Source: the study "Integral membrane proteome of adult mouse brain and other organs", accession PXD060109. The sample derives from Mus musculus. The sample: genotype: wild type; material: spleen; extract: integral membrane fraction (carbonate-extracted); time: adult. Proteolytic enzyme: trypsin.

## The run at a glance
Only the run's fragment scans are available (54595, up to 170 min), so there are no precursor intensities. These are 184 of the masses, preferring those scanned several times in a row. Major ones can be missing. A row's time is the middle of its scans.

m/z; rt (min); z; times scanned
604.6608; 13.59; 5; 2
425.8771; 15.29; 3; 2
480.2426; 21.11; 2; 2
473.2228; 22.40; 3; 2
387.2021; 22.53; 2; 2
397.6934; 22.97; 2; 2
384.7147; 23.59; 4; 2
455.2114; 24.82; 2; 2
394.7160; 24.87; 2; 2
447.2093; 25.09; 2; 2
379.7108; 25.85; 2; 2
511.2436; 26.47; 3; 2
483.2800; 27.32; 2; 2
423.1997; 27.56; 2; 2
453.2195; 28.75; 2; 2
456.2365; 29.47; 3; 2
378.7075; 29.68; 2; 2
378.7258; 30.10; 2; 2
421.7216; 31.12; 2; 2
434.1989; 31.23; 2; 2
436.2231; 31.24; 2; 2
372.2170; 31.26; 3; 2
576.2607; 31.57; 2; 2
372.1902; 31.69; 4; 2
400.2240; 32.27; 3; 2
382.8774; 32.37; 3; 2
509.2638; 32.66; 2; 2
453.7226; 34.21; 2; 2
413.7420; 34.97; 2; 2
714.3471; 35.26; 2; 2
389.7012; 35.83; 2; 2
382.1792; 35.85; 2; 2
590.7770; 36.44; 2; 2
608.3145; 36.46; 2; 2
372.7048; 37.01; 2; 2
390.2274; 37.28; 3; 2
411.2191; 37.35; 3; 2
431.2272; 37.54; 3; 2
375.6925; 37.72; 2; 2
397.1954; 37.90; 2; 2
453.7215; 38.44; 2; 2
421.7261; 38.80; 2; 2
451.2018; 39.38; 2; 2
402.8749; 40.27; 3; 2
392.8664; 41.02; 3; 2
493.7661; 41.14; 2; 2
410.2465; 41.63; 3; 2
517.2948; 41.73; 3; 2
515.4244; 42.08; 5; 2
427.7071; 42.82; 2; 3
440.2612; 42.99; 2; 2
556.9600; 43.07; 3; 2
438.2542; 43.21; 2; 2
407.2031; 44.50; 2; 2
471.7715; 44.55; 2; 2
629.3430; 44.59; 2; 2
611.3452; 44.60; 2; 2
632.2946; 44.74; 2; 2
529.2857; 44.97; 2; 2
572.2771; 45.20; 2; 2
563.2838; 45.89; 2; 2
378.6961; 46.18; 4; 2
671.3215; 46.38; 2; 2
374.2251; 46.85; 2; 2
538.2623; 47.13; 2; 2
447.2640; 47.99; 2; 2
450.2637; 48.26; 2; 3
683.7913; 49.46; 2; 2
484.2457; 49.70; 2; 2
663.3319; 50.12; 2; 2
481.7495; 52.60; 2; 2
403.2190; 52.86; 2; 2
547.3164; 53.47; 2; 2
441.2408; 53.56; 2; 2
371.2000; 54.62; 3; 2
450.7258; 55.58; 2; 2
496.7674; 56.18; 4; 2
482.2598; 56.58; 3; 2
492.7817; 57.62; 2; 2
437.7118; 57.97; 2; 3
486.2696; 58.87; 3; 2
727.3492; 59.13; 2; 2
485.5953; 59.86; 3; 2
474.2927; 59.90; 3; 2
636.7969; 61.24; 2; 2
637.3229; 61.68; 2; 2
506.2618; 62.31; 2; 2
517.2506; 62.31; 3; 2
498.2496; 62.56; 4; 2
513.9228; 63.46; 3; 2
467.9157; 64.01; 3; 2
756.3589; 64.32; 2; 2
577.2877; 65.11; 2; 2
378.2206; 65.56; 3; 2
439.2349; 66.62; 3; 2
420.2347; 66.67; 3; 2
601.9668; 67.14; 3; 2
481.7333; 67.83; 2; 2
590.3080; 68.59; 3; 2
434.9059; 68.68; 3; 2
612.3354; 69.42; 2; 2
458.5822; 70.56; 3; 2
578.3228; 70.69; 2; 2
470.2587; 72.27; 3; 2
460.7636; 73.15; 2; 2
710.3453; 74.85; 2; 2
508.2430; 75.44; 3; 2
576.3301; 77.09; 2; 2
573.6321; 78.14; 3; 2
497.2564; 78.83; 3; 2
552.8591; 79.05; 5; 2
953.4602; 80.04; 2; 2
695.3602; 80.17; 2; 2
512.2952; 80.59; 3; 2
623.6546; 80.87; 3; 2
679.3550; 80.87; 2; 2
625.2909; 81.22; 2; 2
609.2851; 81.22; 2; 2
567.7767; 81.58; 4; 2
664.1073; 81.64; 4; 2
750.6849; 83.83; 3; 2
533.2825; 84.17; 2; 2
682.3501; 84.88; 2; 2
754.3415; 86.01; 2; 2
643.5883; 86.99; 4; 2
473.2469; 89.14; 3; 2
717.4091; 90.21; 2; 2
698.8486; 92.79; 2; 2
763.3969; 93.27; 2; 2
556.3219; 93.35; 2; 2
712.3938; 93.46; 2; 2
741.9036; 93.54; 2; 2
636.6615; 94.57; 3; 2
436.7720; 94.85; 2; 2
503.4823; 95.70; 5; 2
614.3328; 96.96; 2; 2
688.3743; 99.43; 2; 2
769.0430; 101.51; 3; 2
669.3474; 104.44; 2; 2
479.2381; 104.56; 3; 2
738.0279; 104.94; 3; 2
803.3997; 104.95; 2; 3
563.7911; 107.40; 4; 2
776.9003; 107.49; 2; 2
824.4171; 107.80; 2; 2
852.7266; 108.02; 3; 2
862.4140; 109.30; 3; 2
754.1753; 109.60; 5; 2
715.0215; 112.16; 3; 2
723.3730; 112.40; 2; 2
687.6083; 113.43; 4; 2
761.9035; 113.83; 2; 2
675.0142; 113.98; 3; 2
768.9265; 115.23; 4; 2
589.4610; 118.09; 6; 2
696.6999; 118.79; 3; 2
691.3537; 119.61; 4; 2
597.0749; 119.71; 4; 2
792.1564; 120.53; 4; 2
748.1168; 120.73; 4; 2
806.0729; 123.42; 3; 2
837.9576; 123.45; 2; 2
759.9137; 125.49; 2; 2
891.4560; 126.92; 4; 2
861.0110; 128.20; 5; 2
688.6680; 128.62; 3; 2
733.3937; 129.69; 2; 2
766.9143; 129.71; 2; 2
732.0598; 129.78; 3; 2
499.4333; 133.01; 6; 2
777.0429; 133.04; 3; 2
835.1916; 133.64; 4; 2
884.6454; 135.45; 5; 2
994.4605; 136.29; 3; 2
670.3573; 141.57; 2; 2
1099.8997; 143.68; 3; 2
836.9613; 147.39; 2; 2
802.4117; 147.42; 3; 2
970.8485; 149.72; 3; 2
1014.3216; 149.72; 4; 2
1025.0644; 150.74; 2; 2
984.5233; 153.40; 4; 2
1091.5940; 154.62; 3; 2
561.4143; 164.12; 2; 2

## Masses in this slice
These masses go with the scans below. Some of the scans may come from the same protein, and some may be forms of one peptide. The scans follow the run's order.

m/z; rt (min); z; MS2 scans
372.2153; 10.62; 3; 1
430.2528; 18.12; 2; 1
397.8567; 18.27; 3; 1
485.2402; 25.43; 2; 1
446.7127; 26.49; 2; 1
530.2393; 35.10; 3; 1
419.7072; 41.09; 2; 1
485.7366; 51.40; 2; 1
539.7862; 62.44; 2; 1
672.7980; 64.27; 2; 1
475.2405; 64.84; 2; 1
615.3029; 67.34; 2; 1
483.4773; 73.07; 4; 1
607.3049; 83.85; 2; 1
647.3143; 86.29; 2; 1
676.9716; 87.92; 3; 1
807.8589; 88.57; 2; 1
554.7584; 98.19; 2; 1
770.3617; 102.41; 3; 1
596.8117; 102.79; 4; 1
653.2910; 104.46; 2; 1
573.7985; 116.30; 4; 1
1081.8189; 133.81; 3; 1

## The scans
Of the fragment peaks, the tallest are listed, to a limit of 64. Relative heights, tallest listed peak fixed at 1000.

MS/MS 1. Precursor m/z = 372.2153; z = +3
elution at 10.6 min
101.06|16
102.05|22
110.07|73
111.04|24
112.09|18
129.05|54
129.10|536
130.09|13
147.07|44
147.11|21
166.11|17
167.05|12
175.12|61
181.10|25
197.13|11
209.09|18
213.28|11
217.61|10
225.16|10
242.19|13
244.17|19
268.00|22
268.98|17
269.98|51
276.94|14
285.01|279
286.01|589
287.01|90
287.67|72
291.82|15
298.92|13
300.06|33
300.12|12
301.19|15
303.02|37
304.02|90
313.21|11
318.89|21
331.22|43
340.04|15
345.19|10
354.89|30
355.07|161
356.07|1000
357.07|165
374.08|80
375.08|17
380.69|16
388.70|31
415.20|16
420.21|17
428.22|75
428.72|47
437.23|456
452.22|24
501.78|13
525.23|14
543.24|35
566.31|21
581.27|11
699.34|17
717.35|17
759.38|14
Proposed peptide: LKPSDKDRR
Probability correct: 99%
Protein: Protein kinase C alpha type (Prkca, P20444)
Ion assignments:
imm R-NH3: 112.09
y_2 2+: 166.11
y_1: 175.12
b_2-NH3: 225.16
b_2: 242.19
y_4 2+: 287.67
y_7 3+: 291.82
y_2-H2O: 313.21
y_2: 331.22
y_5 2+: 345.19
y_6 2+: 388.70
y_7-H2O 2+: 428.22
y_7-NH3 2+: 428.72
y_7 2+: 437.23
y_6-NH3: 759.38

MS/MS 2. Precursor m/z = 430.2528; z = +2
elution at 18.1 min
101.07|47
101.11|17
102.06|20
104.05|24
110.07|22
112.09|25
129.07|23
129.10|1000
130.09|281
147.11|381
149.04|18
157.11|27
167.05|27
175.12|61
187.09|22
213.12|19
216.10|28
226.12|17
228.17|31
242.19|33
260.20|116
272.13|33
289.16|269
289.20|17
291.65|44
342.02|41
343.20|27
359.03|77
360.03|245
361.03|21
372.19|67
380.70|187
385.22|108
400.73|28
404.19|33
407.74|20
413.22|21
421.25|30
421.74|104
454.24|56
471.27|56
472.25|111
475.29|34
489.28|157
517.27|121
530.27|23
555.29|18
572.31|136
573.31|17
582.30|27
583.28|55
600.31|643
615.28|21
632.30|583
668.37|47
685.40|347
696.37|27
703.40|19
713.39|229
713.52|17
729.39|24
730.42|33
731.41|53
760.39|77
Proposed peptide: RVESQLK
Probability correct: 99%
Protein: Aspartate aminotransferase, mitochondrial (Got2, P05202)
Ion assignments:
imm Q: 101.07
imm K: 101.11
imm E: 102.06
imm R-NH3: 112.09
y_1-H2O: 129.10
y_1-NH3: 130.09
y_1: 147.11
int. SQ: 216.10
y_2-H2O: 242.19
y_2: 260.20
b_5-H2O 2+: 291.65
y_6-H2O 2+: 343.20
b_3: 385.22
precursor-H2O 2+: 421.25
precursor-NH3 2+: 421.74
b_4-H2O: 454.24
b_4: 472.25
y_4: 475.29
a_5: 572.31
b_5-H2O: 582.30
b_5-NH3: 583.28
b_5: 600.31
a_6: 685.40
b_6-NH3: 696.37
y_6: 703.40
b_6: 713.39

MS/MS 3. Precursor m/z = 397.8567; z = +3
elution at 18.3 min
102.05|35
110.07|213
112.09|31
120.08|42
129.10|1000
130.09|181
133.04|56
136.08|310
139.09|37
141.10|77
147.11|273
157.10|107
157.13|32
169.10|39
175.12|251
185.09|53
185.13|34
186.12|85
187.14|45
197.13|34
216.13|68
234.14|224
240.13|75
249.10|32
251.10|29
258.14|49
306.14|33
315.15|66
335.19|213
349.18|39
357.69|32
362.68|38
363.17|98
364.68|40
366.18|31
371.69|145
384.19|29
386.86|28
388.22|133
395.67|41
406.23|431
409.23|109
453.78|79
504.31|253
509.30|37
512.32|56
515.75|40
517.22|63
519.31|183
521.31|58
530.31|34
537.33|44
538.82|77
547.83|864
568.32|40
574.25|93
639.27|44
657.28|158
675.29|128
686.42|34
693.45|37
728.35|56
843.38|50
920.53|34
Proposed peptide: GKYDC[Carbamidomethyl]GHVQK
Probability correct: 99%
Protein: Small ribosomal subunit protein uS12m (Mrps12, O35680)
Ion assignments:
imm H: 110.07
y_1-H2O: 129.10
y_1-NH3: 130.09
imm C(cam): 133.04
imm Y: 136.08
y_1: 147.11
b_2-NH3: 169.10
b_2: 186.12
y_2-NH3: 258.14
y_6 2+: 364.68
y_5: 568.32
y_6: 728.35
y_7: 843.38
Apparently also in the isolation window: KEGSDGTLATSK, charge 3, m/z 398.54; its peaks: y_2 234.14, y_3 335.19, y_4 406.23, y_5 519.31, b_6 574.25, b_7 675.29

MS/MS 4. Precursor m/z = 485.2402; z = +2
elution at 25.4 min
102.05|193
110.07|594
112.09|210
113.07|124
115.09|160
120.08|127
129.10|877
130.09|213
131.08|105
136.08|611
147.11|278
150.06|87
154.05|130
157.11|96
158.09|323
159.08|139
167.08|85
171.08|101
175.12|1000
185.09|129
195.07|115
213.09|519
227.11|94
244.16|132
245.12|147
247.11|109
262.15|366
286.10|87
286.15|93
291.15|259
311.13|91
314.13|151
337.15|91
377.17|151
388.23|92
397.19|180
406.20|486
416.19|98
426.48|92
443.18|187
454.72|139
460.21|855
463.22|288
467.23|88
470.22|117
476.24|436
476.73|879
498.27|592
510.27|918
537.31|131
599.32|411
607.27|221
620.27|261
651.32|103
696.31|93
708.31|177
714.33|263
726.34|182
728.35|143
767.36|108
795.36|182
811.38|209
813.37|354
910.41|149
Proposed peptide: RSTDFTSR
Probability correct: 99%
Protein: ATP-dependent RNA helicase DHX15 (Dhx15, O35286)
Ion assignments:
imm R-NH3: 112.09
imm F: 120.08
y_1-H2O: 157.11
y_1-NH3: 158.09
y_1: 175.12
b_2-NH3: 227.11
y_2-NH3: 245.12
y_2: 262.15
b_4-NH3: 443.18
b_4: 460.21
precursor-H2O 2+: 476.24
precursor-NH3 2+: 476.73
y_4: 510.27
b_5: 607.27
y_6: 726.34
a_7: 767.36
b_7: 795.36
y_7: 813.37

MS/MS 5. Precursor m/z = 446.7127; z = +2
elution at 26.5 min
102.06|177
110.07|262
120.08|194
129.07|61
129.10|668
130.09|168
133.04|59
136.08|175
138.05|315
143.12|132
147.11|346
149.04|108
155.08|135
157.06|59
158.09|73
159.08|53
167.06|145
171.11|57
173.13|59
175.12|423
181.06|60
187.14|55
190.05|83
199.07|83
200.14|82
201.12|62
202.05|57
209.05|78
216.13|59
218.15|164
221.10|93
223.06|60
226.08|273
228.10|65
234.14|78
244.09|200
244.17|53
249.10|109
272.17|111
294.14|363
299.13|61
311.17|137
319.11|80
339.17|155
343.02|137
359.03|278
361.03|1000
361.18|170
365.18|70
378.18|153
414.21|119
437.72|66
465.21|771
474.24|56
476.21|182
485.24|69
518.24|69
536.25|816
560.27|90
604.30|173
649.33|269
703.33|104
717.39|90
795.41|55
Proposed peptide: ENLASC[Carbamidomethyl]AK
Probability correct: 99%
Protein: A-kinase anchor protein 13 (Akap13, E9Q394)
Ion assignments:
a_1: 102.06
y_1-H2O: 129.10
y_1-NH3: 130.09
imm C(cam): 133.04
y_1: 147.11
y_2-H2O: 200.14
y_2-NH3: 201.12
y_2: 218.15
b_2-H2O: 226.08
b_2: 244.09
int. ASC[Carbamidomethyl]: 319.11
b_3-H2O: 339.17
y_3: 378.18
y_4: 465.21
y_5-H2O: 518.24
y_5: 536.25
y_6: 649.33

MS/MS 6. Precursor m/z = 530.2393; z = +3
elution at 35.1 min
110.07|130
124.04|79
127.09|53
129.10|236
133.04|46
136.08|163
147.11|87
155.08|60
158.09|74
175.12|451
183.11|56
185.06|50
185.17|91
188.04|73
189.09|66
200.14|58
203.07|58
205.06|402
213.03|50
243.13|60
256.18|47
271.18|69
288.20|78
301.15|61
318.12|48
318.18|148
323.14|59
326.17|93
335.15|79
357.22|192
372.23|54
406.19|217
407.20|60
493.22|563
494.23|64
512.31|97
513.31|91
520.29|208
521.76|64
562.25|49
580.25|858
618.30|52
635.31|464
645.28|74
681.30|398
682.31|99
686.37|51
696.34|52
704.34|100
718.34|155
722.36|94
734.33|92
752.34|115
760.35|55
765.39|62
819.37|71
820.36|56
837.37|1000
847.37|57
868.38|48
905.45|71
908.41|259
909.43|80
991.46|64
Proposed peptide: RVTYDSDATSSAC[Carbamidomethyl]R
Probability correct: 99%
Protein: Leptin receptor gene-related protein (Leprot, O89013)
Ion assignments:
imm C(cam): 133.04
imm Y: 136.08
y_1-NH3: 158.09
y_1: 175.12
int. DS-H2O: 185.06
int. TS: 189.09
int. DS: 203.07
b_2: 256.18
y_2-NH3: 318.12
y_2: 335.15
b_3: 357.22
y_3: 406.19
y_4: 493.22
b_4: 520.29
y_5-H2O: 562.25
y_5: 580.25
b_5: 635.31
y_6: 681.30
b_6-H2O: 704.34
b_6: 722.36
y_7-H2O: 734.33
y_7: 752.34
b_7: 837.37
b_8: 908.41

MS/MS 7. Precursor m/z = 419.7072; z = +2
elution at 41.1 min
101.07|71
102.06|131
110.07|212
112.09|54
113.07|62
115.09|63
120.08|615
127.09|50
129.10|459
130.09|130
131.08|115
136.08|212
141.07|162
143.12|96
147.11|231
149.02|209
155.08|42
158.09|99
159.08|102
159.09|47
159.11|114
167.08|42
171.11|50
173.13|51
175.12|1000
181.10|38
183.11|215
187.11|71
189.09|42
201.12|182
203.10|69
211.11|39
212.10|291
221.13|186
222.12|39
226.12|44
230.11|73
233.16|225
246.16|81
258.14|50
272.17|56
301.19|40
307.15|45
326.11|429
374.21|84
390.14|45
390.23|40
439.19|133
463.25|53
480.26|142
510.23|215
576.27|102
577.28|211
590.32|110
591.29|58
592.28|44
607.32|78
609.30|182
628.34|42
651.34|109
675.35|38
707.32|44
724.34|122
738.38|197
Proposed peptide: GTAVAIC[Trioxidation]R
Probability correct: 90%
Protein: Sarcoplasmic/endoplasmic reticulum calcium ATPase 2 (Atp2a2, O55143) (or a close relative)
Ion assignments:
imm R-NH3: 112.09
a_2: 131.08
b_2-H2O: 141.07
y_1-NH3: 158.09
b_2: 159.08
y_1: 175.12
b_3-H2O: 212.10
b_3: 230.11
y_2: 326.11
y_3: 439.19
y_4: 510.23
y_5-NH3: 592.28
y_5: 609.30

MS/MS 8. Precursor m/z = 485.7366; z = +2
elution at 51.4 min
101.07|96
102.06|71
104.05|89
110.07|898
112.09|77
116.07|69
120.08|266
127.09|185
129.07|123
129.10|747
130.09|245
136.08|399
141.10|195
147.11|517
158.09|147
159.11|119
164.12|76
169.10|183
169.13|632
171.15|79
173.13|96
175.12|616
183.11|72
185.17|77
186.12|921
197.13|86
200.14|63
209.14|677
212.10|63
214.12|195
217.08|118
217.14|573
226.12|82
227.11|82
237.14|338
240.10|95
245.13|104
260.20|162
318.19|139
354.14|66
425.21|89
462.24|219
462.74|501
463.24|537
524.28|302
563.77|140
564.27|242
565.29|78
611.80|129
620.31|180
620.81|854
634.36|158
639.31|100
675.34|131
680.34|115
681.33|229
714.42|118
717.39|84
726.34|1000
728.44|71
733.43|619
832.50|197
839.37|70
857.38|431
Proposed peptide: IMSDVYSR
Probability correct: 99%
Protein: A-kinase anchor protein 13 (Akap13, E9Q394)
Ion assignments:
imm M: 104.05
imm R-NH3: 112.09
imm Y: 136.08
y_1-NH3: 158.09
y_1: 175.12
a_2: 217.14
b_2: 245.13
y_3: 425.21
y_4: 524.28
y_5: 639.31
y_6: 726.34
y_7-H2O: 839.37
y_7: 857.38

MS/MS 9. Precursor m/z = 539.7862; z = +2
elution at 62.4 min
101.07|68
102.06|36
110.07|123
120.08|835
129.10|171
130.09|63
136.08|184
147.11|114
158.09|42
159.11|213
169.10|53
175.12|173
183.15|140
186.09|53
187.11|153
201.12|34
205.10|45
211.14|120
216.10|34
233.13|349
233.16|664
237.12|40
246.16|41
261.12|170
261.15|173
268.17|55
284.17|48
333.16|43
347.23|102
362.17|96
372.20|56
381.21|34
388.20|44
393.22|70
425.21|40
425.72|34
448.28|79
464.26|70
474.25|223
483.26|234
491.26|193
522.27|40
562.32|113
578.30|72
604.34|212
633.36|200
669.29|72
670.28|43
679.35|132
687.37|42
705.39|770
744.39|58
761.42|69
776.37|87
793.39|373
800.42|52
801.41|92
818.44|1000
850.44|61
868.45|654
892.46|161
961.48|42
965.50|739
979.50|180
Proposed peptide: VSVNTNAFAR
Probability correct: 99%
Protein: Matrix remodeling-associated protein 8 (Mxra8, Q9DBV4)
Ion assignments:
imm F: 120.08
y_1-NH3: 158.09
a_2: 159.11
b_2-H2O: 169.10
y_1: 175.12
b_2: 187.11
y_2: 246.16
b_3-H2O: 268.17
int. NAF: 333.16
y_7-H2O 2+: 388.20
y_3: 393.22
y_4: 464.26
b_5-H2O: 483.26
y_5: 578.30
y_6: 679.35
y_7-NH3: 776.37
y_7: 793.39
y_8: 892.46
y_9-H2O: 961.48
y_9: 979.50
Apparently also in the isolation window: IFGQANTSLK, charge 2, m/z 539.80; its peaks: y_1 147.11, y_3 347.23, y_4 448.28, y_5 562.32, y_6 633.36, y_7 761.42, y_8 818.44, y_9 965.50

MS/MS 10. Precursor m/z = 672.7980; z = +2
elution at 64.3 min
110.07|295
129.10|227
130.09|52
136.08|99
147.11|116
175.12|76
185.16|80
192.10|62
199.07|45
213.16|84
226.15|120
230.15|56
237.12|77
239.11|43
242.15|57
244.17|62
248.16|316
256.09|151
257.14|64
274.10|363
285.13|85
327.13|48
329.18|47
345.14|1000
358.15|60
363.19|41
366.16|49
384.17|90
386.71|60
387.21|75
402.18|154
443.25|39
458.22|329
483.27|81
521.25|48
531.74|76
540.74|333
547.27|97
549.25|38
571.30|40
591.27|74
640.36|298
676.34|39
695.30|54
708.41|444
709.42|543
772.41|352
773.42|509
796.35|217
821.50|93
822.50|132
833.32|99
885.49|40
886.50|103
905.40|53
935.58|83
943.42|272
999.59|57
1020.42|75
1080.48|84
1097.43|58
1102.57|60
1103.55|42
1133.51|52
Proposed peptide: YTHFTC[Carbamidomethyl]ATDTK
Probability correct: 99%
Protein: Guanine nucleotide-binding protein G(i) subunit alpha-2 (Gnai2, P08752) (or a close relative)
Ion assignments:
imm H: 110.07
y_1-H2O: 129.10
y_1-NH3: 130.09
imm Y: 136.08
y_1: 147.11
y_2-H2O: 230.15
a_2: 237.12
y_2: 248.16
y_3: 363.19
b_3-H2O: 384.17
b_3: 402.18
a_4: 521.25
y_9-H2O 2+: 531.74
y_9 2+: 540.74
b_4: 549.25
y_10 2+: 591.27
y_6: 695.30
y_7: 796.35
y_8: 943.42
y_9: 1080.48
b_9: 1097.43

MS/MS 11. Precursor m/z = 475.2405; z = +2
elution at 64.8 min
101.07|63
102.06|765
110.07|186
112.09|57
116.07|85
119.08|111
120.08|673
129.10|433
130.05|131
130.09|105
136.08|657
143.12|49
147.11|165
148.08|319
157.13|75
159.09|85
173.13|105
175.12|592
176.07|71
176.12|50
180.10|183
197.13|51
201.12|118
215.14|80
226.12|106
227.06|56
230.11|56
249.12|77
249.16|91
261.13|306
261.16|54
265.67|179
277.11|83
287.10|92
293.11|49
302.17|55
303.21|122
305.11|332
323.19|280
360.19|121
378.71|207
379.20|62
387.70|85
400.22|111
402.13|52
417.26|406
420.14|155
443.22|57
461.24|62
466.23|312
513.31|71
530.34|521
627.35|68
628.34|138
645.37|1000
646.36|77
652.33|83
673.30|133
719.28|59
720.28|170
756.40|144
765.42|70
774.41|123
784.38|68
Proposed peptide: [Formyl]-FEDLNKR
Probability correct: 85%
Protein: Guanine nucleotide-binding protein G(i) subunit alpha-2 (Gnai2, P08752) (or a close relative)
Ion assignments:
imm E: 102.06
imm R-NH3: 112.09
imm F: 120.08
a_1: 148.08
y_1: 175.12
b_1: 176.07
y_4 2+: 265.67
a_2: 277.11
b_2-H2O: 287.10
y_2: 303.21
b_2: 305.11
y_5 2+: 323.19
y_6-H2O 2+: 378.71
y_6-NH3 2+: 379.20
y_6 2+: 387.70
y_3-NH3: 400.22
b_3-H2O: 402.13
y_3: 417.26
b_3: 420.14
precursor-H2O 2+: 466.23
y_4-NH3: 513.31
y_4: 530.34
y_5-H2O: 627.35
y_5-NH3: 628.34
y_5: 645.37
y_6-H2O: 756.40
y_6: 774.41

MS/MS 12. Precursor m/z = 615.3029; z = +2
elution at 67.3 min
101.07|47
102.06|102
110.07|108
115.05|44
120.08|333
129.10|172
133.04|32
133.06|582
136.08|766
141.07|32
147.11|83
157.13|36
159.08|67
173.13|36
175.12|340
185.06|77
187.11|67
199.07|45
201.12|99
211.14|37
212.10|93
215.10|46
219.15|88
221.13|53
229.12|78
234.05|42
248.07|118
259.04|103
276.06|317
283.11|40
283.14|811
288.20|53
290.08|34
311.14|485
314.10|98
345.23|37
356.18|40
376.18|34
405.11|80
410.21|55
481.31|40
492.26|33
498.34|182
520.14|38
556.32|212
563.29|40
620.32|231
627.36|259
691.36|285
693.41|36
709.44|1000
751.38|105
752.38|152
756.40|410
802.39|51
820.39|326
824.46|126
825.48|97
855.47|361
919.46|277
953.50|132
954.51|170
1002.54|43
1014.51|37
Proposed peptide: YFVEAGAM[Oxidation]AVR
Probability correct: 99%
Protein: T-complex protein 1 subunit alpha (Tcp1, P11983)
Ion assignments:
imm E: 102.06
imm F: 120.08
imm Y: 136.08
y_1: 175.12
a_2: 283.14
b_2: 311.14
y_3: 345.23
int. FVE: 376.18
b_3: 410.21
y_4: 492.26
y_6-CH4SO: 556.32
y_5: 563.29
y_6: 620.32
y_7-CH4SO: 627.36
y_7: 691.36
y_8-CH4SO: 756.40
y_8-H2O: 802.39
y_8: 820.39
y_9-CH4SO: 855.47
y_9: 919.46
Apparently also in the isolation window: DC[Carbamidomethyl]EDPNPLIR, charge 2, m/z 614.79; its peaks: b_2 276.06, y_2 288.20, b_3 405.11, y_4 498.34, b_4 520.14, y_6 709.44, y_7 824.46, y_8 953.50

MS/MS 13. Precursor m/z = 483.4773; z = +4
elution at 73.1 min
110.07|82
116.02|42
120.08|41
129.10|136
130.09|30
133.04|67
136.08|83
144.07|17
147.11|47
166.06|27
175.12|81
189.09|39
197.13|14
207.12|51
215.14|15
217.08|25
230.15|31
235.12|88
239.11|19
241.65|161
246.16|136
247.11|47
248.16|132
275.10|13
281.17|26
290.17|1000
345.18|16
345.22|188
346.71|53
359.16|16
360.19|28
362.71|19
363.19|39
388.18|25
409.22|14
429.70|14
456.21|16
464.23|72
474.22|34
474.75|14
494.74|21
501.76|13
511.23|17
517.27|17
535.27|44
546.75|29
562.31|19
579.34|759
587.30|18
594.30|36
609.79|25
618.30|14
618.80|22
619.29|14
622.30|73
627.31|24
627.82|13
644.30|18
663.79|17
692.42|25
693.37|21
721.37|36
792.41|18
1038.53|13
Compared with scan 10, this peptide measures about 586.30 Da heavier. Shared peaks include scan 10's y_1, y_2 and y_3.
Proposed peptide: DTKEIYTHFTC[Carbamidomethyl]ATDTK
Probability correct: 99%
Protein: Guanine nucleotide-binding protein G(i) subunit alpha-2 (Gnai2, P08752) (or a close relative)
Ion assignments:
imm H: 110.07
imm F: 120.08
y_1-H2O: 129.10
y_1-NH3: 130.09
imm C(cam): 133.04
imm Y: 136.08
y_1: 147.11
a_2: 189.09
b_2: 217.08
y_2-H2O: 230.15
y_2: 248.16
b_3: 345.18
y_3: 363.19
b_4-H2O: 456.21
y_4: 464.23
b_4: 474.22
b_8 2+: 494.74
y_5-H2O: 517.27
y_5: 535.27
b_5: 587.30
b_10-H2O 2+: 609.79
b_10 2+: 618.80
y_11-H2O 2+: 663.79

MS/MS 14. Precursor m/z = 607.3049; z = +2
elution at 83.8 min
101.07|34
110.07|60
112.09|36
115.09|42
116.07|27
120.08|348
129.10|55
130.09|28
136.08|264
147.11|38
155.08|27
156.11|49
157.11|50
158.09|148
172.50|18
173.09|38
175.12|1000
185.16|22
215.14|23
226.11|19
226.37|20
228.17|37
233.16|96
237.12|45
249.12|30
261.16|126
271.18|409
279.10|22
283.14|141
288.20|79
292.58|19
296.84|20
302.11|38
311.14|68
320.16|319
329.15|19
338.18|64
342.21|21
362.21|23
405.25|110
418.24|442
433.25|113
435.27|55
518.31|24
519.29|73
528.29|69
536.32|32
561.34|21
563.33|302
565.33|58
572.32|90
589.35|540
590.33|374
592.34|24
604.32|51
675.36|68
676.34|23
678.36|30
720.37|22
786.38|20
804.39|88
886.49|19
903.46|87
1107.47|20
Against scan 12, the neutral mass is about 16.00 Da lighter. The peaks in common include scan 12's b_2 and y_1. Shifted by that mass: that scan's y_6 to 604.32, y_7 to 675.36, y_8 to 804.39, y_9 to 903.46.
Proposed peptide: YFVEAGAMAVR
Probability correct: 95%
Protein: T-complex protein 1 subunit alpha (Tcp1, P11983)
Ion assignments:
imm R-NH3: 112.09
imm F: 120.08
imm Y: 136.08
y_1-H2O: 157.11
y_1-NH3: 158.09
y_1: 175.12
a_2: 283.14
b_2: 311.14
y_7 2+: 338.18
y_6: 604.32
y_7: 675.36
y_8-H2O: 786.38
y_8: 804.39
y_9: 903.46

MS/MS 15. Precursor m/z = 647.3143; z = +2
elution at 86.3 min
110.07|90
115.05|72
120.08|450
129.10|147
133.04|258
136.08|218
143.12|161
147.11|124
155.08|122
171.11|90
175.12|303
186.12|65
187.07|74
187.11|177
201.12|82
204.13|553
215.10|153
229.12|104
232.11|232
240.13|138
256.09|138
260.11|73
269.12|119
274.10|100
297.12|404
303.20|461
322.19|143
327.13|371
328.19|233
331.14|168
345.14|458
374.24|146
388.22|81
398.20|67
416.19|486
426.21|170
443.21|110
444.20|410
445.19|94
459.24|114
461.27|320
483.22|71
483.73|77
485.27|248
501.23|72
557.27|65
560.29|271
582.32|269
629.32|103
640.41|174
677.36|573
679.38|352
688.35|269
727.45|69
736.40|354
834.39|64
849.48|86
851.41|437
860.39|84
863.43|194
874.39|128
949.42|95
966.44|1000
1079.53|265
Proposed peptide: [Formyl]-SVIDYQTHFR
Probability correct: 60%
Competing matches: S[Formyl]VIDYQTHFR - 25%
Localization is not certain.
Protein: Transmembrane emp24 domain-containing protein 7 (Tmed7, D3YZZ5)
Ion assignments (best match):
imm H: 110.07
imm F: 120.08
imm Y: 136.08
y_1: 175.12
a_2: 187.11
b_2: 215.10
y_2: 322.19
b_3: 328.19
y_6 2+: 426.21
b_4: 443.21
y_3: 459.24
y_7 2+: 483.73
y_4: 560.29
y_5: 688.35
y_6-NH3: 834.39
y_6: 851.41
y_7-NH3: 949.42
y_7: 966.44
y_8: 1079.53

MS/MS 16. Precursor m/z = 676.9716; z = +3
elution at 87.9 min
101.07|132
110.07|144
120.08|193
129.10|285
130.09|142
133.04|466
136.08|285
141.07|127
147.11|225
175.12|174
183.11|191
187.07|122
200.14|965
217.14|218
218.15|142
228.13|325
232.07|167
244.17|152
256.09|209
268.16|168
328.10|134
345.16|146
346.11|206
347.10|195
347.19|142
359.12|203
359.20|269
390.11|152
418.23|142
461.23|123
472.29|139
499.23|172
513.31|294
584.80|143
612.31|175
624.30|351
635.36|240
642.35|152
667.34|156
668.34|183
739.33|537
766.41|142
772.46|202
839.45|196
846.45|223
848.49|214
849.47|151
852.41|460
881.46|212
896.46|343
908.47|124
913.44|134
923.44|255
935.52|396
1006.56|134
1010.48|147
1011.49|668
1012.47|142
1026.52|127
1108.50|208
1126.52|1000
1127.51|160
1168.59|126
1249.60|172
Proposed peptide: ATIC[Carbamidomethyl]ALC[Carbamidomethyl]NDSALDYNEAK
Probability correct: 99%
Protein: Sarcoplasmic/endoplasmic reticulum calcium ATPase 2 (Atp2a2, O55143) (or a close relative)
Ion assignments:
y_1-H2O: 129.10
y_1-NH3: 130.09
imm C(cam): 133.04
imm Y: 136.08
y_1: 147.11
y_2-H2O: 200.14
y_2: 218.15
b_3-H2O: 268.16
int. IC[Carbamidomethyl]A: 345.16
y_3: 347.19
int. C[Carbamidomethyl]ND: 390.11
y_4: 461.23
b_5-H2O: 499.23
b_6-H2O: 612.31
y_5: 624.30
y_6: 739.33
y_7: 852.41
y_8: 923.44
y_9: 1010.48

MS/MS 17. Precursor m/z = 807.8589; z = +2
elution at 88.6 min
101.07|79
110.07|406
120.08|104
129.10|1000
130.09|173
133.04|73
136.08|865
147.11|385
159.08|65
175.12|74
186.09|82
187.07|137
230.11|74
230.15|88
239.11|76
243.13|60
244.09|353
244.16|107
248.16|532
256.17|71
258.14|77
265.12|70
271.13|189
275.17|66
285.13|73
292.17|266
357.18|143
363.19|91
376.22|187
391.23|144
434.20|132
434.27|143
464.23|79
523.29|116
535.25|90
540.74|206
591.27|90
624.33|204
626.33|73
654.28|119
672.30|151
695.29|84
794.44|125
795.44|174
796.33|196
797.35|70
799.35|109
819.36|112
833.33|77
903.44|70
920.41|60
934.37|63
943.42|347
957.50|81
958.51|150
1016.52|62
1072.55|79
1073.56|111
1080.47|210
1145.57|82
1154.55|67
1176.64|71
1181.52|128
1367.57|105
Relative to scan 10, the neutral mass is about 270.12 Da heavier. The peaks in common include scan 10's y_1, y_2, y_3, y_6, y_8, y_9, y_9 2+ and y_10 2+. Shifted by that mass: that scan's b_3 to 672.30 (b_5 here), b_4 to 819.36 (b_6 here), b_9 to 1367.57 (b_11 here).
Proposed peptide: [Formyl]-EIYTHFTC[Carbamidomethyl]ATDTK
Probability correct: 85%
Protein: Guanine nucleotide-binding protein G(i) subunit alpha-2 (Gnai2, P08752) (or a close relative)
Ion assignments:
imm H: 110.07
imm F: 120.08
y_1-H2O: 129.10
y_1-NH3: 130.09
imm C(cam): 133.04
imm Y: 136.08
y_1: 147.11
y_2-H2O: 230.15
int. TH: 239.11
a_2: 243.13
y_2: 248.16
int. YT: 265.12
b_2: 271.13
int. HF: 285.13
y_3: 363.19
y_4: 464.23
y_9 2+: 540.74
y_10 2+: 591.27
b_5-H2O: 654.28
b_5: 672.30
y_6: 695.29
precursor-NH3 2+: 799.35
b_6: 819.36
b_7: 920.41
y_8: 943.42
y_9: 1080.47
y_10: 1181.52
b_11: 1367.57

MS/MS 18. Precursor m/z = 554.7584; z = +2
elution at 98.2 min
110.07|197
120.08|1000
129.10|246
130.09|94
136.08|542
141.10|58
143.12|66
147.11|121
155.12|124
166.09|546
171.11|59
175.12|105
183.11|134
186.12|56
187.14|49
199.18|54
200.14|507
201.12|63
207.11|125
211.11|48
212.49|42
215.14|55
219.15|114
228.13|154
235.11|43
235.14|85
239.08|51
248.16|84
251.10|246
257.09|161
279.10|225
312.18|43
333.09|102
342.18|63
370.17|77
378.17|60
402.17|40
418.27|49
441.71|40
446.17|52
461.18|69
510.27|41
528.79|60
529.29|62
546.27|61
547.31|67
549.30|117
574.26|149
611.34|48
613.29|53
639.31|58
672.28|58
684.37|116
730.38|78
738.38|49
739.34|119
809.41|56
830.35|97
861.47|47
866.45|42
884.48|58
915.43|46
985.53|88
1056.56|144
Proposed peptide: [Formyl]-NNLKDC[Carbamidomethyl]GLF
Probability correct: 90%
Protein: Guanine nucleotide-binding protein G(i) subunit alpha-2 (Gnai2, P08752) (or a close relative)
Ion assignments:
imm F: 120.08
y_1: 166.09
b_2-H2O: 239.08
b_2: 257.09
int. DC[Carbamidomethyl]G: 333.09
a_3: 342.18
b_3: 370.17
int. DC[Carbamidomethyl]GL: 446.17
int. KDC[Carbamidomethyl]G: 461.18
b_5: 613.29
y_6: 739.34
b_7: 830.35

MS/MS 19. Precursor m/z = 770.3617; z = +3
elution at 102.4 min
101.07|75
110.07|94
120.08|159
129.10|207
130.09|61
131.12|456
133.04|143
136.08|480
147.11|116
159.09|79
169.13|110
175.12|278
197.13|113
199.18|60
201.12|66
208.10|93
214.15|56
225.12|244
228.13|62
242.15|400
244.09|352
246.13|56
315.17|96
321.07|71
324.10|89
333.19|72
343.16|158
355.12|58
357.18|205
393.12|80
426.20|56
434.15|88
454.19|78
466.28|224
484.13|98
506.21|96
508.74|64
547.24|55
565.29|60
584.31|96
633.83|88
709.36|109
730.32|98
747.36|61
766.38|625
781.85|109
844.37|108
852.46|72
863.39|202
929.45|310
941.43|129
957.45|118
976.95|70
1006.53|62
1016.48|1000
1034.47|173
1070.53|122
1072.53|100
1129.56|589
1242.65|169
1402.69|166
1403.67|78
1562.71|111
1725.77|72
Proposed peptide: LQDAGVYC[Carbamidomethyl]C[Carbamidomethyl]IISYGGADYKR
Probability correct: 99%
Protein: Programmed cell death 1 ligand 1 (Cd274, Q9EP73)
Ion assignments:
imm Q: 101.07
imm C(cam): 133.04
imm Y: 136.08
y_1: 175.12
int. IS: 201.12
a_2: 214.15
b_2-NH3: 225.12
int. AGV: 228.13
b_2: 242.15
int. QD: 244.09
int. C[Carbamidomethyl]C[Carbamidomethyl]: 321.07
int. YC[Carbamidomethyl]: 324.10
int. DAGV: 343.16
b_3: 357.18
int. C[Carbamidomethyl]C[Carbamidomethyl]I: 434.15
y_3: 466.28
int. YC[Carbamidomethyl]C[Carbamidomethyl]: 484.13
y_9 2+: 508.74
int. C[Carbamidomethyl]C[Carbamidomethyl]II: 547.24
y_10 2+: 565.29
b_6: 584.31
y_6: 709.36
b_7: 747.36
y_7: 766.38
y_13 2+: 781.85
y_14 2+: 863.39
y_8: 929.45
y_16 2+: 941.43
y_17 2+: 976.95
y_9: 1016.48
y_18 2+: 1034.47
y_10: 1129.56
y_11: 1242.65
y_12: 1402.69
y_13: 1562.71
y_14: 1725.77

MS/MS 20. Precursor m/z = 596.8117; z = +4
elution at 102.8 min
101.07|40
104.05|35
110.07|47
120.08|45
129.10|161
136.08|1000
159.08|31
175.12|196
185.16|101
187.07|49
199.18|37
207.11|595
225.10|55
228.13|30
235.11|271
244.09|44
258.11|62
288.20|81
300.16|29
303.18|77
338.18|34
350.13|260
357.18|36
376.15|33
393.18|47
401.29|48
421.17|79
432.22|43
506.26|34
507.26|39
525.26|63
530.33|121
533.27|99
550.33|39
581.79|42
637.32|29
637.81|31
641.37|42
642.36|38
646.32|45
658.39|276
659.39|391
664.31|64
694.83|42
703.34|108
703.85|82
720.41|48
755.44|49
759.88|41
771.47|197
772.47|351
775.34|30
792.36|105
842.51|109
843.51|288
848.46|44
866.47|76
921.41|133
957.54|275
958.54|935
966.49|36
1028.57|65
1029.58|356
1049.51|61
Proposed peptide: LVSHLTSQLNELKEQMTEQR
Probability correct: 99%
Protein: Inositol 1,4,5-trisphosphate-gated calcium channel ITPR3 (Itpr3, P70227)
Ion assignments:
imm Q: 101.07
imm M: 104.05
imm H: 110.07
y_1: 175.12
a_2: 185.16
y_2: 303.18
y_3: 432.22
y_8 2+: 525.26
y_4: 533.27
b_5: 550.33
y_9 2+: 581.79
y_10-H2O 2+: 637.32
y_10-NH3 2+: 637.81
y_10 2+: 646.32
y_5: 664.31
y_11-NH3 2+: 694.83
y_11 2+: 703.34
b_7-H2O: 720.41
y_12 2+: 759.88
y_6-NH3: 775.34
y_6: 792.36
b_8-H2O: 848.46
b_8: 866.47
y_7: 921.41
y_8: 1049.51
Apparently also in the isolation window: YADALQEIIR, charge 2, m/z 596.32; its peaks: b_2 235.11, y_2 288.20, b_3 350.13, y_3 401.29, b_4 421.17, y_4 530.33, y_5 658.39, y_6 771.47, y_7 842.51, y_8 957.54, y_9 1028.57

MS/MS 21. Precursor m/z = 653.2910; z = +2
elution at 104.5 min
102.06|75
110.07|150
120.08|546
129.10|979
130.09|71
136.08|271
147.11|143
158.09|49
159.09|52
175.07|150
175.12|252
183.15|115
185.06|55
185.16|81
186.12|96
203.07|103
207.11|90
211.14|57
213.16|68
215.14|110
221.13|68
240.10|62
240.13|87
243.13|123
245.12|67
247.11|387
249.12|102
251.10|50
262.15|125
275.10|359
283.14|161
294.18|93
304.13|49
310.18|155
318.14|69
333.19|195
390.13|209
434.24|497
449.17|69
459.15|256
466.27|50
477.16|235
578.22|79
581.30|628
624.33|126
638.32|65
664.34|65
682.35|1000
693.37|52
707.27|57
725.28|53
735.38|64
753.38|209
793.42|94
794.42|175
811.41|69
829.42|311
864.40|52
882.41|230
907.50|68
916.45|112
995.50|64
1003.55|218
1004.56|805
Proposed peptide: [Gln->pyro-Glu]-QYDSFTFTASR
Probability correct: 99%
Protein: Transmembrane emp24 domain-containing protein 7 (Tmed7, D3YZZ5)
Ion assignments:
imm F: 120.08
imm Y: 136.08
y_1-NH3: 158.09
int. DS-CO: 175.07
y_1: 175.12
int. DS-H2O: 185.06
int. DS: 203.07
int. FT-CO: 221.13
y_2-NH3: 245.12
a_2: 247.11
int. FT: 249.12
y_2: 262.15
b_2: 275.10
y_3: 333.19
b_3: 390.13
y_4: 434.24
a_4: 449.17
b_4-H2O: 459.15
b_4: 477.16
y_5: 581.30
y_6-H2O: 664.34
y_6: 682.35
b_6-H2O: 707.27
b_6: 725.28
y_7-H2O: 811.41
y_7: 829.42
y_8: 916.45

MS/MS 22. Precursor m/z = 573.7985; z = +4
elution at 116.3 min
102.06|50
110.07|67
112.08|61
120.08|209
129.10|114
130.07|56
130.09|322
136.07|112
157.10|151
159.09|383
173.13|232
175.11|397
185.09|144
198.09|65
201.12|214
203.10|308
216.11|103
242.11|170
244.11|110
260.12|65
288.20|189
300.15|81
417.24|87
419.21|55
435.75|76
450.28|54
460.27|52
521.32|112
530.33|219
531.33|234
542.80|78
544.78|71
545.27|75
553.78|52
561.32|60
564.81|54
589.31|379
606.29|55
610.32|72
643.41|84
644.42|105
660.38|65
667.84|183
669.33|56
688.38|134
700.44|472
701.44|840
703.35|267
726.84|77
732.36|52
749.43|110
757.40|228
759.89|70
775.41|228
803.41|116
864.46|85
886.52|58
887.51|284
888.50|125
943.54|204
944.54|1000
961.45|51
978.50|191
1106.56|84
Proposed peptide: unidentified
Seems to contain ions of: TTGWGILEIR, charge 2, m/z 573.32; its peaks: b_2 203.10, b_3 260.12, y_2 288.20, y_3 417.24, y_4 530.33, y_5 643.41, y_6 700.44, y_7 886.52

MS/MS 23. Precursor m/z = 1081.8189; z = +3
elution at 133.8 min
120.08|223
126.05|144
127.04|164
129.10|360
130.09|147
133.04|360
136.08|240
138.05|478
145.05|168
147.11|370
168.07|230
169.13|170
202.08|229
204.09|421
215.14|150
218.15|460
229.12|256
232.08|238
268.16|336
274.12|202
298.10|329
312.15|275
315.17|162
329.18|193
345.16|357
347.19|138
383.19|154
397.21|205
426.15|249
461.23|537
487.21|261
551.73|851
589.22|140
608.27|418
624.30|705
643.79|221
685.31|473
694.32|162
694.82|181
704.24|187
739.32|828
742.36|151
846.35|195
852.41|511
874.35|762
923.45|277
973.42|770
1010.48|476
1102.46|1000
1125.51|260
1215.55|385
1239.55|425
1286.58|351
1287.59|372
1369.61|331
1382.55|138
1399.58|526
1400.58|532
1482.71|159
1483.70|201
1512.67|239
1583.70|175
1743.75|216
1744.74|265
Compared with scan 16, the neutral mass is about 1214.54 Da heavier. Recurring here: scan 16's y_2, y_3, y_4, y_5, y_6, y_7, y_8 and y_9.
Proposed peptide: C[Carbamidomethyl]HQYDGLVELATIC[Carbamidomethyl]ALC[Carbamidomethyl]NDSALDYNEAK
Probability correct: 99%
Protein: Sarcoplasmic/endoplasmic reticulum calcium ATPase 2 (Atp2a2, O55143)
Ion assignments:
y_1-H2O: 129.10
y_1-NH3: 130.09
a_1: 133.04
imm Y: 136.08
y_1: 147.11
int. TI: 215.14
y_2: 218.15
int. VE: 229.12
int. C[Carbamidomethyl]A: 232.08
int. IC[Carbamidomethyl]: 274.12
b_2: 298.10
y_3-H2O: 329.18
int. IC[Carbamidomethyl]A: 345.16
y_3: 347.19
b_3: 426.15
y_4: 461.23
b_8 2+: 487.21
b_9 2+: 551.73
b_4: 589.22
b_10 2+: 608.27
y_5: 624.30
b_11 2+: 643.79
b_12-H2O 2+: 685.31
b_12 2+: 694.32
b_12 2+ 13C: 694.82
b_5: 704.24
y_6: 739.32
a_7: 846.35
y_7: 852.41
b_7: 874.35
y_8: 923.45
b_8: 973.42
y_9: 1010.48
b_9: 1102.46
y_10: 1125.51
b_10: 1215.55
y_11: 1239.55
b_11: 1286.58
b_11 13C: 1287.59
b_12-H2O: 1369.61
y_12-NH3: 1382.55
y_12: 1399.58
y_12 13C: 1400.58
b_13-H2O: 1482.71
b_13-NH3: 1483.70
y_13: 1512.67
y_14: 1583.70

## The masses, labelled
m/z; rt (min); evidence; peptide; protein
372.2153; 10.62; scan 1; LKPSDKDRR; Prkca
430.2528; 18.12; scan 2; RVESQLK; Got2
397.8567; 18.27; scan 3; GKYDC[Carbamidomethyl]GHVQK; Mrps12
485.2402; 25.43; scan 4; RSTDFTSR; Dhx15
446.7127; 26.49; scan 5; ENLASC[Carbamidomethyl]AK; Akap13
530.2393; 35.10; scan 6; RVTYDSDATSSAC[Carbamidomethyl]R; Leprot
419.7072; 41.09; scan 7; GTAVAIC[Trioxidation]R; Atp2a2 (or a close relative)
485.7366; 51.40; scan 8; IMSDVYSR; Akap13
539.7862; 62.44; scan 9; VSVNTNAFAR; Mxra8
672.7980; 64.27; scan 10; YTHFTC[Carbamidomethyl]ATDTK; Gnai2 (or a close relative)
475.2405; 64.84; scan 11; [Formyl]-FEDLNKR; Gnai2 (or a close relative)
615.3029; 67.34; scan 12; YFVEAGAM[Oxidation]AVR; Tcp1
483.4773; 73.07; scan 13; DTKEIYTHFTC[Carbamidomethyl]ATDTK; Gnai2 (or a close relative)
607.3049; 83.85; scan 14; YFVEAGAMAVR; Tcp1
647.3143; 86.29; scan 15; [Formyl]-SVIDYQTHFR (site uncertain); Tmed7
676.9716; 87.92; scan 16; ATIC[Carbamidomethyl]ALC[Carbamidomethyl]NDSALDYNEAK; Atp2a2 (or a close relative)
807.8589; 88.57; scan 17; [Formyl]-EIYTHFTC[Carbamidomethyl]ATDTK; Gnai2 (or a close relative)
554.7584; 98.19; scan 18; [Formyl]-NNLKDC[Carbamidomethyl]GLF; Gnai2 (or a close relative)
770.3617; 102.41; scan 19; LQDAGVYC[Carbamidomethyl]C[Carbamidomethyl]IISYGGADYKR; Cd274
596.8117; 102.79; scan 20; LVSHLTSQLNELKEQMTEQR; Itpr3
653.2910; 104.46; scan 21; [Gln->pyro-Glu]-QYDSFTFTASR; Tmed7
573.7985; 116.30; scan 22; not assigned; -
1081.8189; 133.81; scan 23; C[Carbamidomethyl]HQYDGLVELATIC[Carbamidomethyl]ALC[Carbamidomethyl]NDSALDYNEAK; Atp2a2

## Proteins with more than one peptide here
- Scans 5 and 8: 2 peptides of A-kinase anchor protein 13 (Akap13, E9Q394). These scans cover residues 1796-1803 and 1978-1985 of its 2776 residues.
- Scans 7, 16 and 23: 3 peptides of Sarcoplasmic/endoplasmic reticulum calcium ATPase 2 (Atp2a2, O55143). These scans cover residues 404-431 and 629-636 of its 1044 residues. 2 of the peptides could also come from a close relative.
- Scans 10, 11, 13, 17 and 18: 5 peptides of Guanine nucleotide-binding protein G(i) subunit alpha-2 (Gnai2, P08752). These scans cover residues 308-314, 316-331 and 347-355 of its 355 residues. Each could also come from a close relative.
- Scans 15 and 21: 2 peptides of Transmembrane emp24 domain-containing protein 7 (Tmed7, D3YZZ5). These scans cover residues 92-102 and 160-169 of its 224 residues.